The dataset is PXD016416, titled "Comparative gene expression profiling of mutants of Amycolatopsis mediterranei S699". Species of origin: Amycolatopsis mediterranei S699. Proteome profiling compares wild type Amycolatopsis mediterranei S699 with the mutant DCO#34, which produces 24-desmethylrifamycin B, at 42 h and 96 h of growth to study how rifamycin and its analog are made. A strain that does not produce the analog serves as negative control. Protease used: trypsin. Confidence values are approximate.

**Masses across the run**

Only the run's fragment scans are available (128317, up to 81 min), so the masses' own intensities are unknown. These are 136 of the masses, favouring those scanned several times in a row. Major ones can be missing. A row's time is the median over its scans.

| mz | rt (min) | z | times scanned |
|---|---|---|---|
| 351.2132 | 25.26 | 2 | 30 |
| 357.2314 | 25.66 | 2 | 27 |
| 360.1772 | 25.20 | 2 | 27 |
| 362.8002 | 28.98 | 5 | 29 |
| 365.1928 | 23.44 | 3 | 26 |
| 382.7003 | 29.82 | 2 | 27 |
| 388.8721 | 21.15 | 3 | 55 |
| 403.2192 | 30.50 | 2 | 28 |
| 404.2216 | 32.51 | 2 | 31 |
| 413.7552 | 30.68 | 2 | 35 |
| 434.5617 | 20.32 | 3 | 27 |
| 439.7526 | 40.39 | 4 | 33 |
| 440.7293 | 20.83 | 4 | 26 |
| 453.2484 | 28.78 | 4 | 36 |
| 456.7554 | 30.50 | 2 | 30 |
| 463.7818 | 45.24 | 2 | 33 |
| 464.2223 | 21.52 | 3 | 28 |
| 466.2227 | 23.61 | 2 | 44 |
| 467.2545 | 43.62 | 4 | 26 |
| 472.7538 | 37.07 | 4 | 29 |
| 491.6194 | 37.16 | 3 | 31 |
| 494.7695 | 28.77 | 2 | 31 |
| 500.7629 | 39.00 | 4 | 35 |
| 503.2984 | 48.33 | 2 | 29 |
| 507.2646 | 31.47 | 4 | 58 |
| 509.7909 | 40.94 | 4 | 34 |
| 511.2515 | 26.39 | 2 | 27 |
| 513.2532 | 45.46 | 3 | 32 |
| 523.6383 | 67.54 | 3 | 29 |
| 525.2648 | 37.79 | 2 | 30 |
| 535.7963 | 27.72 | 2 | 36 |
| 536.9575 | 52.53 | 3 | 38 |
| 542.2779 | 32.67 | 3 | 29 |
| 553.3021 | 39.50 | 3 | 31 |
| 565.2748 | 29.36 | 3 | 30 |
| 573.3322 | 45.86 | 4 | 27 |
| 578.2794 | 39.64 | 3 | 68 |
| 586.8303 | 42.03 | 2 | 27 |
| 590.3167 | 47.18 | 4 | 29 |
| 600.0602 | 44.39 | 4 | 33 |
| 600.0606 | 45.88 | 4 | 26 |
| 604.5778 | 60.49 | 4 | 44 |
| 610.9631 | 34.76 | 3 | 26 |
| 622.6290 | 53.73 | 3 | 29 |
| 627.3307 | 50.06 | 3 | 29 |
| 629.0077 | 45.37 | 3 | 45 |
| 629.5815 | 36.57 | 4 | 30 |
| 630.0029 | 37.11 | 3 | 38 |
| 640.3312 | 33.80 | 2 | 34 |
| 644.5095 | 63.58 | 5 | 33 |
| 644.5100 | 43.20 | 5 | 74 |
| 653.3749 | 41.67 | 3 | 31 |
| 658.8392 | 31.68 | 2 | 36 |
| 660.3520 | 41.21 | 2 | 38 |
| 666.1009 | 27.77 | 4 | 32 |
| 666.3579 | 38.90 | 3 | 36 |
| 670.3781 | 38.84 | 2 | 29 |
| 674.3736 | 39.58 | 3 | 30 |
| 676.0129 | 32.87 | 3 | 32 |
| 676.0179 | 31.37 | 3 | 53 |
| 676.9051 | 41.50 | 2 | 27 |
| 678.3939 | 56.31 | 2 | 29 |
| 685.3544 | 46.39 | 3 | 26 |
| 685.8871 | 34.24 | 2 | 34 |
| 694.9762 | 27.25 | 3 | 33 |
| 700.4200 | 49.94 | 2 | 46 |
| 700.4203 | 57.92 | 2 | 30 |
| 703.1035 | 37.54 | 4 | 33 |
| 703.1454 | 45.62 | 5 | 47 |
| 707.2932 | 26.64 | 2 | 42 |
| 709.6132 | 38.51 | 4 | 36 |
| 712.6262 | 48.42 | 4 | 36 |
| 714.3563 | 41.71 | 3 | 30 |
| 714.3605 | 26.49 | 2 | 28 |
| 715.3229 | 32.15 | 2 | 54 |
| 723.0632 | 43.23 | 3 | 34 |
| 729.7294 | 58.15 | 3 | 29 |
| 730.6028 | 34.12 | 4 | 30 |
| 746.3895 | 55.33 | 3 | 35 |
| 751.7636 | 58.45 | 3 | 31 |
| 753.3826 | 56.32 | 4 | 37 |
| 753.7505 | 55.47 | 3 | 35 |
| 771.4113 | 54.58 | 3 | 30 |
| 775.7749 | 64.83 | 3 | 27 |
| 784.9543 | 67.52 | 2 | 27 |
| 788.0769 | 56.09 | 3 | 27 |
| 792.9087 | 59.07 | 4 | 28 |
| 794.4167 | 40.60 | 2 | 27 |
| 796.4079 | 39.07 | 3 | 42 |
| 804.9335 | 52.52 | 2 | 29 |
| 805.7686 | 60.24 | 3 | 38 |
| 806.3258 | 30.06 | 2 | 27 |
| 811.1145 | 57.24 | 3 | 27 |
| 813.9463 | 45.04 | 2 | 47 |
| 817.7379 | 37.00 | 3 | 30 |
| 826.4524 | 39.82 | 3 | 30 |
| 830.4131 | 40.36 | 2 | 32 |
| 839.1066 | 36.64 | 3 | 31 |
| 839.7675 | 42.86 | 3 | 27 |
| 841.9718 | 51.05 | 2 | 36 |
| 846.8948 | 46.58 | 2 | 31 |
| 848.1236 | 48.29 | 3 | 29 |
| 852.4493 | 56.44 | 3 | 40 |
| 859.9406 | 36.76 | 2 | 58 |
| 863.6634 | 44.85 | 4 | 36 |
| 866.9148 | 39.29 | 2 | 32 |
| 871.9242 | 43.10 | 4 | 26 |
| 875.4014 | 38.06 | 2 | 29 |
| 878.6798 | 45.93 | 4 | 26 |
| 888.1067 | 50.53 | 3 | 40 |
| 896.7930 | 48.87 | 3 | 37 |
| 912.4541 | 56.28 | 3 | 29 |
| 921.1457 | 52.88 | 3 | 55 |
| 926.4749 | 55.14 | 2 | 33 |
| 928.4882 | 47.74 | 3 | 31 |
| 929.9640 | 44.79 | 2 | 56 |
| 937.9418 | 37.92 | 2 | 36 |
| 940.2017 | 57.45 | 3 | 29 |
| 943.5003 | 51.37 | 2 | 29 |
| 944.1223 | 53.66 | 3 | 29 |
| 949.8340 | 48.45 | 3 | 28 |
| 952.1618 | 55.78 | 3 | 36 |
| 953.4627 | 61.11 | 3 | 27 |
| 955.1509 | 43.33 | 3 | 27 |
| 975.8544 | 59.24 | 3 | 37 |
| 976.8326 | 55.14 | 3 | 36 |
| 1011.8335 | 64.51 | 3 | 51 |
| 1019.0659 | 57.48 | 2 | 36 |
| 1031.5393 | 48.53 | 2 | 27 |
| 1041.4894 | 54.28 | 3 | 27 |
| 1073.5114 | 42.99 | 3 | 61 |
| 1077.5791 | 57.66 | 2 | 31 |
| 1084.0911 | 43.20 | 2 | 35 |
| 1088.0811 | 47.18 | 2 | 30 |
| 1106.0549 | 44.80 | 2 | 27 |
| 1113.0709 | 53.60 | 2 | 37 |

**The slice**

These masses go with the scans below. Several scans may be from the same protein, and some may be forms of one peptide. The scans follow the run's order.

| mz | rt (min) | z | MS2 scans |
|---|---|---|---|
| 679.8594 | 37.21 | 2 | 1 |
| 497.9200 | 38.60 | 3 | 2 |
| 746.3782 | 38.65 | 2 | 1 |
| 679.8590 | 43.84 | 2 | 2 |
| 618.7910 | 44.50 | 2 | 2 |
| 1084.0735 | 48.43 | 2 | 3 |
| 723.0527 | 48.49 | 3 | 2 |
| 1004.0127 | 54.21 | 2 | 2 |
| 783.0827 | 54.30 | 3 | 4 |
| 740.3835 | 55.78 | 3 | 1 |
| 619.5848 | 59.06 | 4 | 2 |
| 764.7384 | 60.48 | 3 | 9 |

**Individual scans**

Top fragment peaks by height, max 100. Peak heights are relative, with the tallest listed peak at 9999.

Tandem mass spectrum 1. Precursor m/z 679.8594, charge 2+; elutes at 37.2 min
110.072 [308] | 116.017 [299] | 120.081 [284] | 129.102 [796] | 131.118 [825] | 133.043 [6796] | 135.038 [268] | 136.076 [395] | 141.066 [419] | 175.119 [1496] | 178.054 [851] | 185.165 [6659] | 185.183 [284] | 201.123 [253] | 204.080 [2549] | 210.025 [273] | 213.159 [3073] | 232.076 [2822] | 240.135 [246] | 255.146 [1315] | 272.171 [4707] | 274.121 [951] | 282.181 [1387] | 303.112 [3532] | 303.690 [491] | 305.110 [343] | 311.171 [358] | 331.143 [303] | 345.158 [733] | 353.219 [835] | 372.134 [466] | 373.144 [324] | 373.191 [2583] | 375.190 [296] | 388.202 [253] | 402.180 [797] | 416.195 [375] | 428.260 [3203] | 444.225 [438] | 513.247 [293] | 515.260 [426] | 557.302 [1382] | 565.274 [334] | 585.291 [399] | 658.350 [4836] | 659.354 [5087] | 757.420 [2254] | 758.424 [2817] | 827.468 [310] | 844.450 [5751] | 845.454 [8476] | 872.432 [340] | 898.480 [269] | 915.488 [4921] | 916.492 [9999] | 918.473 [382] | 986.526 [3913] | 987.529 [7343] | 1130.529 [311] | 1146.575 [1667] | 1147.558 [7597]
Assignment: VLC(cam)AASVTEGVPR
Est. probability: 99%
Assignments:
175.119: y(1)
272.171: y(2)
428.260: y(4)
557.302: y(5)
658.350: y(6)
757.420: y(7)
844.450: y(8)
915.488: y(9)
986.526: y(10)
213.159: b(2)
373.191: b(3)
444.225: b(4)
515.260: b(5)
255.146: y(2)-NH3
565.274: y(11)-NH3^2
185.165: a(2)
201.123: int(VT)
204.080: int(C(cam)A-CO)
232.076: int(C(cam)A)
274.121: int(LC(cam))
303.112: int(C(cam)AA)
345.158: int(LC(cam)A)
416.195: int(LC(cam)AA)
133.043: imm. C(cam)

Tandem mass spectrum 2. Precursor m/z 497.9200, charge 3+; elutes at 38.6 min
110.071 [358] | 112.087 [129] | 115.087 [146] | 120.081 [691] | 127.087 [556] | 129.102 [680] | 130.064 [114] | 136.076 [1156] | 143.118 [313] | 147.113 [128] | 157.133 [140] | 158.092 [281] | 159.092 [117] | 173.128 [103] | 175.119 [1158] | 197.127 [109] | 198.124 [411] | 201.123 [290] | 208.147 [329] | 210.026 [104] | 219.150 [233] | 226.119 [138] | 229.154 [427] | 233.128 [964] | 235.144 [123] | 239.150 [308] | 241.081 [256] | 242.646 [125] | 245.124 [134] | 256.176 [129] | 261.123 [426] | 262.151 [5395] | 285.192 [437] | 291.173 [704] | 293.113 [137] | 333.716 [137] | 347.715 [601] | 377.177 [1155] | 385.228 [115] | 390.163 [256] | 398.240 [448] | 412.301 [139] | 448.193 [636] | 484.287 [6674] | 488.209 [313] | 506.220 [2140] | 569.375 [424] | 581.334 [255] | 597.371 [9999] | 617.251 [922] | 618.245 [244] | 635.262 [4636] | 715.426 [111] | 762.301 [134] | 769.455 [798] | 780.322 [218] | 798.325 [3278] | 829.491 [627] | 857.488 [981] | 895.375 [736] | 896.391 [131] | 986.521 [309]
Assignment: VRLDLPYEEDSR
Est. probability: 99%
Assignments:
175.119: y(1)
262.151: y(2)
377.177: y(3)
506.220: y(4)
635.262: y(5)
798.325: y(6)
895.375: y(7)
448.193: y(7)^2
256.176: b(2)
484.287: b(4)
242.646: b(4)^2
597.371: b(5)
347.715: b(6)^2
857.488: b(7)
986.521: b(8)
158.092: y(1)-NH3
245.124: y(2)-NH3
488.209: y(4)-H2O
617.251: y(5)-H2O
780.322: y(6)-H2O
239.150: b(2)-NH3
120.081: b(2)-NH3^2
569.375: a(5)
829.491: a(7)
233.128: int(PY-CO)
261.123: int(PY)
293.113: int(YE)
390.163: int(PYE)
112.087: imm. R-NH3
136.076: imm. Y

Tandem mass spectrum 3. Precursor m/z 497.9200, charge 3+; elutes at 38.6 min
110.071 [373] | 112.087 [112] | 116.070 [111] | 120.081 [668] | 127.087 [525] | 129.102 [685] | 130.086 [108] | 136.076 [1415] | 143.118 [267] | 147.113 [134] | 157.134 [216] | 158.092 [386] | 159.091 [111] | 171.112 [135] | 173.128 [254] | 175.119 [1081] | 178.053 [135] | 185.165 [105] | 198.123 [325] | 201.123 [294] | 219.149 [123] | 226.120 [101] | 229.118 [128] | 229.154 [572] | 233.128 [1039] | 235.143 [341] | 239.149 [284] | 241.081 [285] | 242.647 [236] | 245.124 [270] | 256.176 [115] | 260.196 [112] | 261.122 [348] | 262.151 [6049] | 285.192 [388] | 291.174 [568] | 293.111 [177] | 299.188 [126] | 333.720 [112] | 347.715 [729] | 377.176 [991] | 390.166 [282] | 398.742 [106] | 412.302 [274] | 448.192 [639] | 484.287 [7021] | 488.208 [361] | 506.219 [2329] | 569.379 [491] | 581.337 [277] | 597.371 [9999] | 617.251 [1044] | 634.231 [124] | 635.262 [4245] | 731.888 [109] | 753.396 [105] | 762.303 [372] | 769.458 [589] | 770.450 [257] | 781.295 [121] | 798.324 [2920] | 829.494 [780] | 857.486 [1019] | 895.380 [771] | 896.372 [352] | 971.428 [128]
The same precursor as scan 2 and at about the same time. Shared peaks include scan 2's y(1), y(2), y(3), y(4), y(5), y(6), y(7) and y(7)^2.
Assignment: VRLDLPYEEDSR
Est. probability: 99%
Assignments:
175.119: y(1)
262.151: y(2)
377.176: y(3)
506.219: y(4)
635.262: y(5)
798.324: y(6)
895.380: y(7)
448.192: y(7)^2
256.176: b(2)
484.287: b(4)
242.647: b(4)^2
597.371: b(5)
299.188: b(5)^2
347.715: b(6)^2
857.486: b(7)
158.092: y(1)-NH3
245.124: y(2)-NH3
488.208: y(4)-H2O
617.251: y(5)-H2O
781.295: y(6)-NH3
239.149: b(2)-NH3
120.081: b(2)-NH3^2
569.379: a(5)
829.494: a(7)
201.123: int(LD-CO)
229.118: int(LD)
233.128: int(PY-CO)
261.122: int(PY)
293.111: int(YE)
390.166: int(PYE)
634.231: int(PYEED)
112.087: imm. R-NH3
136.076: imm. Y

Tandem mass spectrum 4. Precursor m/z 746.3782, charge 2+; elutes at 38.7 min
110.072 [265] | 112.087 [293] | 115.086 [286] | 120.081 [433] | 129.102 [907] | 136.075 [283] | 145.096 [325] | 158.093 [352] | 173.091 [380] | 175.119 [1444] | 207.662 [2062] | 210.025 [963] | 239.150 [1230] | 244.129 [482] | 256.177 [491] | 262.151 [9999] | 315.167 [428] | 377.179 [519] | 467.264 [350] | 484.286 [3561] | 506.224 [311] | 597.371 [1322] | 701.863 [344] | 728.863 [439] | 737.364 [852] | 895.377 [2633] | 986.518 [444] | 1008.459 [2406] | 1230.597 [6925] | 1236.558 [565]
Same neutral mass as scan 2, in a different charge state and at about the same time. Shared peaks include scan 2's b(2), b(4), b(5), y(1), y(2), y(3), y(4) and y(7).
Assignment: VRLDLPYEEDSR
Est. probability: 99%
Assignments:
175.119: y(1)
262.151: y(2)
377.179: y(3)
506.224: y(4)
895.377: y(7)
1008.459: y(8)
256.177: b(2)
484.286: b(4)
597.371: b(5)
1230.597: b(10)
158.093: y(1)-NH3
239.150: b(2)-NH3
467.264: b(4)-NH3
737.364: prec-H2O^2
112.087: imm. R-NH3
136.075: imm. Y

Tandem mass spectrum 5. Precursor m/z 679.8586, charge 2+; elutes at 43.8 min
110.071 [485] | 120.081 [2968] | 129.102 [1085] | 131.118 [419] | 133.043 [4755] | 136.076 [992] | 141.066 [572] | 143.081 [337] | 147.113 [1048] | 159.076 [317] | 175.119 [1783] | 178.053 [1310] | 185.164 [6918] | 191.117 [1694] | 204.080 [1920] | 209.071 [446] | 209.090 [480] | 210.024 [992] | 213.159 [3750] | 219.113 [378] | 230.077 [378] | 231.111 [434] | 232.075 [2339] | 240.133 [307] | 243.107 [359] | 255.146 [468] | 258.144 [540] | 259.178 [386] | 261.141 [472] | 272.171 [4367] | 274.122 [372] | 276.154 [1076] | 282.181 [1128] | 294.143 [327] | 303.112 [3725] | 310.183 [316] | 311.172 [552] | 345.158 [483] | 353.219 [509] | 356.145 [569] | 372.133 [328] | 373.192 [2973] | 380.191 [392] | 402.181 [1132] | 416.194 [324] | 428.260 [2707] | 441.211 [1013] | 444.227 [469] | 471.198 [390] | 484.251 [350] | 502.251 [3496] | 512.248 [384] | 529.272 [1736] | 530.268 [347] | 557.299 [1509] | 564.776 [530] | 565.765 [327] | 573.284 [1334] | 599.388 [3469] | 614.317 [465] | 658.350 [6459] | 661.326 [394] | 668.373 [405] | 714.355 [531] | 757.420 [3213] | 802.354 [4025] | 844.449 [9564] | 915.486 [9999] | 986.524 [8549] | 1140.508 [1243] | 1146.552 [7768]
Same precursor as scan 1, but 7 min later. Recurring here: scan 1's y(2), y(4), y(5), y(6), y(7), y(8), y(9) and y(10).
Assignment: VLC(cam)AASVTEGVPR
Est. probability: 99%
Assignments:
175.119: y(1)
272.171: y(2)
428.260: y(4)
557.299: y(5)
658.350: y(6)
757.420: y(7)
844.449: y(8)
915.486: y(9)
986.524: y(10)
1146.552: y(11)
213.159: b(2)
373.192: b(3)
444.227: b(4)
255.146: y(2)-NH3
564.776: y(11)-H2O^2
185.164: a(2)
141.066: int(AS-H2O)
143.081: int(AA)
159.076: int(AS)
204.080: int(C(cam)A-CO)
232.075: int(C(cam)A)
240.133: int(ASV-H2O)
258.144: int(ASV)
274.122: int(LC(cam))
303.112: int(C(cam)AA)
345.158: int(LC(cam)A)
416.194: int(LC(cam)AA)
133.043: imm. C(cam)

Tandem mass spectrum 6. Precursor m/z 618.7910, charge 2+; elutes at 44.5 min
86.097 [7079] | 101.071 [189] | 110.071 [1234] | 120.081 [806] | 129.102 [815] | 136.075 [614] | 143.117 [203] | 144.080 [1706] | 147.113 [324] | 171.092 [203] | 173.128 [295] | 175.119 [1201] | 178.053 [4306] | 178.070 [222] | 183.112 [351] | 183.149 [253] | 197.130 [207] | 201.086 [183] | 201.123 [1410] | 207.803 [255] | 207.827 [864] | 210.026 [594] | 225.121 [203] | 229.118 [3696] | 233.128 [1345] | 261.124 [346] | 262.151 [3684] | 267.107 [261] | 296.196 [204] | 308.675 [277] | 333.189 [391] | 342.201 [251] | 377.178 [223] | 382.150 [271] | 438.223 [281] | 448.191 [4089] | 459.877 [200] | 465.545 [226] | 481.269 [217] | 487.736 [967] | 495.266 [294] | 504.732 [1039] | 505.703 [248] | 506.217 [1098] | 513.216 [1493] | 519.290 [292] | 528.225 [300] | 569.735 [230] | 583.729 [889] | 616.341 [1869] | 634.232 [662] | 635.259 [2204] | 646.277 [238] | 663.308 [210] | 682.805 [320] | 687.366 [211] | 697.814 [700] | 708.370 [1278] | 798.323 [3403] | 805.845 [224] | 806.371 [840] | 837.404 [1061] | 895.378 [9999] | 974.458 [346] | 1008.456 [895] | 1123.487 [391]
Against scan 2, this peptide measures about 255.17 Da lighter. Recurring here: that scan's y(1), y(2), y(3), y(4), y(5), y(6), y(7) and y(7)^2. Moved by the same mass: scan 2's b(4) to 229.118 (b(2) here), b(5) to 342.201 (b(3) here).
Assignment: LDLPYEEDSR
Est. probability: 99%
Assignments:
175.119: y(1)
262.151: y(2)
377.178: y(3)
506.217: y(4)
635.259: y(5)
798.323: y(6)
895.378: y(7)
448.191: y(7)^2
1008.456: y(8)
504.732: y(8)^2
1123.487: y(9)
229.118: b(2)
342.201: b(3)
201.123: a(2)
233.128: int(PY-CO)
261.124: int(PY)
634.232: int(PYEED)
86.097: imm. L/I
136.075: imm. Y

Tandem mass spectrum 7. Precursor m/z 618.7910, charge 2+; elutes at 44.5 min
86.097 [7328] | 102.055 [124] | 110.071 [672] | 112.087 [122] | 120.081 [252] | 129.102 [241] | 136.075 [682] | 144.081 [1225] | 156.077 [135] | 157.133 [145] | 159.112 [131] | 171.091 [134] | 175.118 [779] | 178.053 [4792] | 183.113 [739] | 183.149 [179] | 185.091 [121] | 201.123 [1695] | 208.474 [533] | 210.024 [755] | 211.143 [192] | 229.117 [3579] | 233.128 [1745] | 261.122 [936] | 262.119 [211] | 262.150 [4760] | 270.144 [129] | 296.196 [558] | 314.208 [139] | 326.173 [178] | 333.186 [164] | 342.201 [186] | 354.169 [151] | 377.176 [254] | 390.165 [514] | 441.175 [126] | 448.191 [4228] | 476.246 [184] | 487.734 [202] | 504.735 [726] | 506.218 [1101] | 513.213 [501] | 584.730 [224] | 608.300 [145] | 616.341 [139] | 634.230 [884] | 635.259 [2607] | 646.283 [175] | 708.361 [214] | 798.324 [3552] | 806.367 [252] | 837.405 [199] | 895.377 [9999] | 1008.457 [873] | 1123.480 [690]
The same precursor as scan 6 and at about the same time. Shared peaks include scan 6's y(4), y(5), y(6), y(7), y(7)^2, y(8), y(8)^2 and y(9).
Assignment: LDLPYEEDSR
Est. probability: 99%
Assignments:
175.118: y(1)
262.150: y(2)
377.176: y(3)
506.218: y(4)
635.259: y(5)
798.324: y(6)
895.377: y(7)
448.191: y(7)^2
1008.457: y(8)
504.735: y(8)^2
1123.480: y(9)
229.117: b(2)
342.201: b(3)
201.123: a(2)
314.208: a(3)
183.149: int(LP-CO)
211.143: int(LP)
233.128: int(PY-CO)
261.122: int(PY)
326.173: int(DLP)
390.165: int(PYE)
634.230: int(PYEED)
86.097: imm. L/I
102.055: imm. E
112.087: imm. R-NH3
136.075: imm. Y

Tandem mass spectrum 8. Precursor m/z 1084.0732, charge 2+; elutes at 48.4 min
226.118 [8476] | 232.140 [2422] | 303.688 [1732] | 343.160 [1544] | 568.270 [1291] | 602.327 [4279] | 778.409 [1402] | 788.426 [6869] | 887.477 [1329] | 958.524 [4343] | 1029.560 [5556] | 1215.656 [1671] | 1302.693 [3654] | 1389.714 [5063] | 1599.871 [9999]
Assignment: LNDPQPLSSSVAAVSVGVVDGR
Est. probability: 99%
Assignments:
232.140: y(2)
602.327: y(6)
788.426: y(8)
887.477: y(9)
958.524: y(10)
1029.560: y(11)
1215.656: y(13)
1302.693: y(14)
1389.714: y(15)
1599.871: y(17)
343.160: b(3)
568.270: b(5)
778.409: b(7)
226.118: int(PQ)

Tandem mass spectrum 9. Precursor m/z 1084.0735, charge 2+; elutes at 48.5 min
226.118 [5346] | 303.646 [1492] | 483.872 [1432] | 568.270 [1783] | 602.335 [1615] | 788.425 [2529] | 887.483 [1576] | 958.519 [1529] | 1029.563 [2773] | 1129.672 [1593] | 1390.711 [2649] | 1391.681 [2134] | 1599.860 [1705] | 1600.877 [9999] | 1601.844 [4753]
The same precursor as scan 8 and at about the same time. Recurring here: that scan's b(5), y(6), y(8), y(9), y(10), y(11) and y(17).
Assignment: LNDPQPLSSSVAAVSVGVVDGR
Est. probability: 90%
Assignments:
602.335: y(6)
788.425: y(8)
887.483: y(9)
958.519: y(10)
1029.563: y(11)
1599.860: y(17)
568.270: b(5)

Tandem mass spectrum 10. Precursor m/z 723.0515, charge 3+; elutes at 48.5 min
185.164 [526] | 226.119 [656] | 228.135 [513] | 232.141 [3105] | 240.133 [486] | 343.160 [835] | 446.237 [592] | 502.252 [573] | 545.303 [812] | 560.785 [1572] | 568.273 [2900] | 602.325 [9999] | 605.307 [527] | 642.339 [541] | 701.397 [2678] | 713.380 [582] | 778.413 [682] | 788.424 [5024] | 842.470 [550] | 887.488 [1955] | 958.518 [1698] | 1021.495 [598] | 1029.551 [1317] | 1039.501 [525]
The same neutral mass as scan 9, at another charge and at about the same time. Recurring here: that scan's b(5), y(6), y(8), y(9), y(10) and y(11).
Assignment: LNDPQPLSSSVAAVSVGVVDGR
Est. probability: 99%
Assignments:
232.141: y(2)
446.237: y(4)
545.303: y(5)
602.325: y(6)
701.397: y(7)
788.424: y(8)
887.488: y(9)
958.518: y(10)
1029.551: y(11)
228.135: b(2)
343.160: b(3)
568.273: b(5)
778.413: b(7)
1039.501: b(10)
1021.495: b(10)-H2O
226.119: int(PQ)

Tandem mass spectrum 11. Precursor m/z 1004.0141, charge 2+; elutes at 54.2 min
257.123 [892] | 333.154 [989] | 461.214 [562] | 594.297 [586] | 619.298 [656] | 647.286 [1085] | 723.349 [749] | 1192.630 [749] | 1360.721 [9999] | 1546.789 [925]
Assignment: GFQQWPAGSVLIEFGNTR
Est. probability: 90%
Assignments:
594.297: y(5)
723.349: y(6)
1192.630: y(11)
1360.721: y(13)
1546.789: y(14)
333.154: b(3)
461.214: b(4)
647.286: b(5)
619.298: a(5)
257.123: int(QQ)

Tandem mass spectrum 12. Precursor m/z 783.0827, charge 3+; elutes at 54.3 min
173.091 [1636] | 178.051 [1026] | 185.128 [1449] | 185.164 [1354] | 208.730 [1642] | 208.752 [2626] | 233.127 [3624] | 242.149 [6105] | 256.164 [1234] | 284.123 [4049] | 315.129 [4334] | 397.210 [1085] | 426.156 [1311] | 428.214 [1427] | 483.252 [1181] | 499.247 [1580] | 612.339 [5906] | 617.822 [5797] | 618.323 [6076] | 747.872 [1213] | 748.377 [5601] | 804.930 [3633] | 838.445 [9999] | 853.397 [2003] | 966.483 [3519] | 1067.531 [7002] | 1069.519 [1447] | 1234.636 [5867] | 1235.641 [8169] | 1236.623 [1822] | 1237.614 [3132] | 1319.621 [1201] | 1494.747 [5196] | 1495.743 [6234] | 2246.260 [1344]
Assignment: LQNEALALPYPGELPEPRPDK
Est. probability: 90%
Assignments:
612.339: y(5)
838.445: y(7)
1234.636: y(11)
617.822: y(11)^2
1494.747: y(13)
747.872: y(13)^2
242.149: b(2)
256.164: int(ALA)
284.123: int(PGE)
315.129: int(NEA)
428.214: int(NEAL)
618.323: y(11)^2 isotope
1235.641: y(11) isotope
1495.743: y(13) isotope

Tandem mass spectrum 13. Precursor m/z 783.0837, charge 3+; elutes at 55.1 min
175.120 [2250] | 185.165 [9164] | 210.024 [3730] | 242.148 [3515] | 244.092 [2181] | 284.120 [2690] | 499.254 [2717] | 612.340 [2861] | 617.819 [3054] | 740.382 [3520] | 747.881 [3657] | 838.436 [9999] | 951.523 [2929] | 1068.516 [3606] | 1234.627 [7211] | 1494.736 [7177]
The same precursor as scan 12. The peaks in common include scan 12's b(2), y(5), y(7), y(11), y(11)^2, y(13) and y(13)^2.
Assignment: LQNEALALPYPGELPEPRPDK
Est. probability: 90%
Assignments:
612.340: y(5)
838.436: y(7)
951.523: y(8)
1234.627: y(11)
617.819: y(11)^2
1494.736: y(13)
747.881: y(13)^2
242.148: b(2)
740.382: b(7)
244.092: int(NE)
284.120: int(PGE)

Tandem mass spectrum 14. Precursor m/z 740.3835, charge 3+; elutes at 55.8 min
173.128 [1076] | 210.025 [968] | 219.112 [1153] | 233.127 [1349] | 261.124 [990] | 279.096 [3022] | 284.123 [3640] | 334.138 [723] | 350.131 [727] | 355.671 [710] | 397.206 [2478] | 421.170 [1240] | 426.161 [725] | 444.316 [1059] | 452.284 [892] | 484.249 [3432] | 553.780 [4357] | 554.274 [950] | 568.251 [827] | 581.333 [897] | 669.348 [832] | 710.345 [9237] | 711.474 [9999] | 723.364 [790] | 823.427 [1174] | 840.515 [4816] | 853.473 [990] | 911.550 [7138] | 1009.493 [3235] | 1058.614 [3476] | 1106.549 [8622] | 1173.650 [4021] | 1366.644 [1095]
Relative to scan 12, the neutral mass is about 128.10 Da lighter. Moved by the same mass, divided by the ion's charge: that scan's y(5) to 484.249 (y(4) here), y(7) to 710.345 (y(6) here), y(11) to 1106.549 (y(10) here), y(11)^2 to 553.780 (y(10)^2 here), y(13) to 1366.644 (y(12) here).
Assignment: LQNEALALPYPGELPEPRPD
Est. probability: 90%
Assignments:
484.249: y(4)
710.345: y(6)
355.671: y(6)^2
823.427: y(7)
1009.493: y(9)
1106.549: y(10)
553.780: y(10)^2
1366.644: y(12)
669.348: b(6)
853.473: b(8)
723.364: b(7)-NH3
284.123: int(PGE)
397.206: int(PGEL)

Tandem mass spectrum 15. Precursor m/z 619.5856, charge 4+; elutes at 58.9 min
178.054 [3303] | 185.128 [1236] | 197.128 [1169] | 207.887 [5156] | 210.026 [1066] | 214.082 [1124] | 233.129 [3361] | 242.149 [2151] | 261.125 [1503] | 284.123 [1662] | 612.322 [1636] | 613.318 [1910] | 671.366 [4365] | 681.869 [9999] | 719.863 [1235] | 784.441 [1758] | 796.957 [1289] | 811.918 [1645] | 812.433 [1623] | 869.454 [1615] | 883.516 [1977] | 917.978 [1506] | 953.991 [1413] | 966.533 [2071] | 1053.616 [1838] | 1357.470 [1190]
Against scan 13, this peptide measures about 128.08 Da heavier. Recurring here: scan 13's b(2). Moved by the same mass, divided by the ion's charge: scan 13's y(7) to 966.533 (y(8) here), y(11)^2 to 681.869 (y(12)^2 here), y(13)^2 to 811.918 (y(14)^2 here).
Assignment: LQNEALALPYPGELPEPRPDKK
Est. probability: 60%
Other candidates: something else - 40%
Assignments:
966.533: y(8)
681.869: y(12)^2
811.918: y(14)^2
242.149: b(2)
284.123: int(PGE)

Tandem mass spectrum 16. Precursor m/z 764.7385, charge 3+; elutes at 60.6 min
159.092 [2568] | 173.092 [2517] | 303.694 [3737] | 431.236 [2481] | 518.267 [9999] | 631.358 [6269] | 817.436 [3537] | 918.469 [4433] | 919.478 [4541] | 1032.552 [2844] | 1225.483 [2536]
Assignment: TAAVTGGYVALADAITWLSAANR
Est. probability: 90%
Assignments:
431.236: y(4)
518.267: y(5)
631.358: y(6)
817.436: y(7)
918.469: y(8)
173.092: b(2)
159.092: imm. W
919.478: y(8) isotope

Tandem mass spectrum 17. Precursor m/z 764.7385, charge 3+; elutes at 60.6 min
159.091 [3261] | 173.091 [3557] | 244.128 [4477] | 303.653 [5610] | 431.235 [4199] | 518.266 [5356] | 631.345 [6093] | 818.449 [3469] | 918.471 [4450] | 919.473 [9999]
Same precursor as scan 16 and at about the same time. Recurring here: that scan's b(2), y(4), y(5), y(6) and y(8).
Assignment: TAAVTGGYVALADAITWLSAANR
Est. probability: 90%
Assignments:
431.235: y(4)
518.266: y(5)
631.345: y(6)
918.471: y(8)
173.091: b(2)
244.128: b(3)
159.091: imm. W

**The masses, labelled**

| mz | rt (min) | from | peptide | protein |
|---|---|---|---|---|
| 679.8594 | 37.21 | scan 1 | VLC(cam)AASVTEGVPR | rph |
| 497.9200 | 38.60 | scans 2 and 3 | VRLDLPYEEDSR | rph |
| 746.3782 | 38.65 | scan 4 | VRLDLPYEEDSR | rph |
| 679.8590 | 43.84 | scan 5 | VLC(cam)AASVTEGVPR | rph |
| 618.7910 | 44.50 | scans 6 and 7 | LDLPYEEDSR | rph |
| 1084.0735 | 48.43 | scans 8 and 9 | LNDPQPLSSSVAAVSVGVVDGR | rph |
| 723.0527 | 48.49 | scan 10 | LNDPQPLSSSVAAVSVGVVDGR | rph |
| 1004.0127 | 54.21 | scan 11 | GFQQWPAGSVLIEFGNTR | rph |
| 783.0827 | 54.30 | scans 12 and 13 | LQNEALALPYPGELPEPRPDK | rph |
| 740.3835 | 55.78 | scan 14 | LQNEALALPYPGELPEPRPD | rph |
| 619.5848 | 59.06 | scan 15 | LQNEALALPYPGELPEPRPDKK (uncertain) | rph, if the peptide is right |
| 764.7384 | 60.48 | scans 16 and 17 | TAAVTGGYVALADAITWLSAANR | rph |

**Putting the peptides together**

- Scans 1, 2, 3, 4, 5, 6, 7, 8, 9, 10, 11, 12, 13, 14, 16 and 17: 8 peptides of Ribonuclease PH (rph, A0A9R0P4U5). These scans cover residues 20-50, 128-184 and 233-253 of its 258 residues. Scan 15 may belong here too.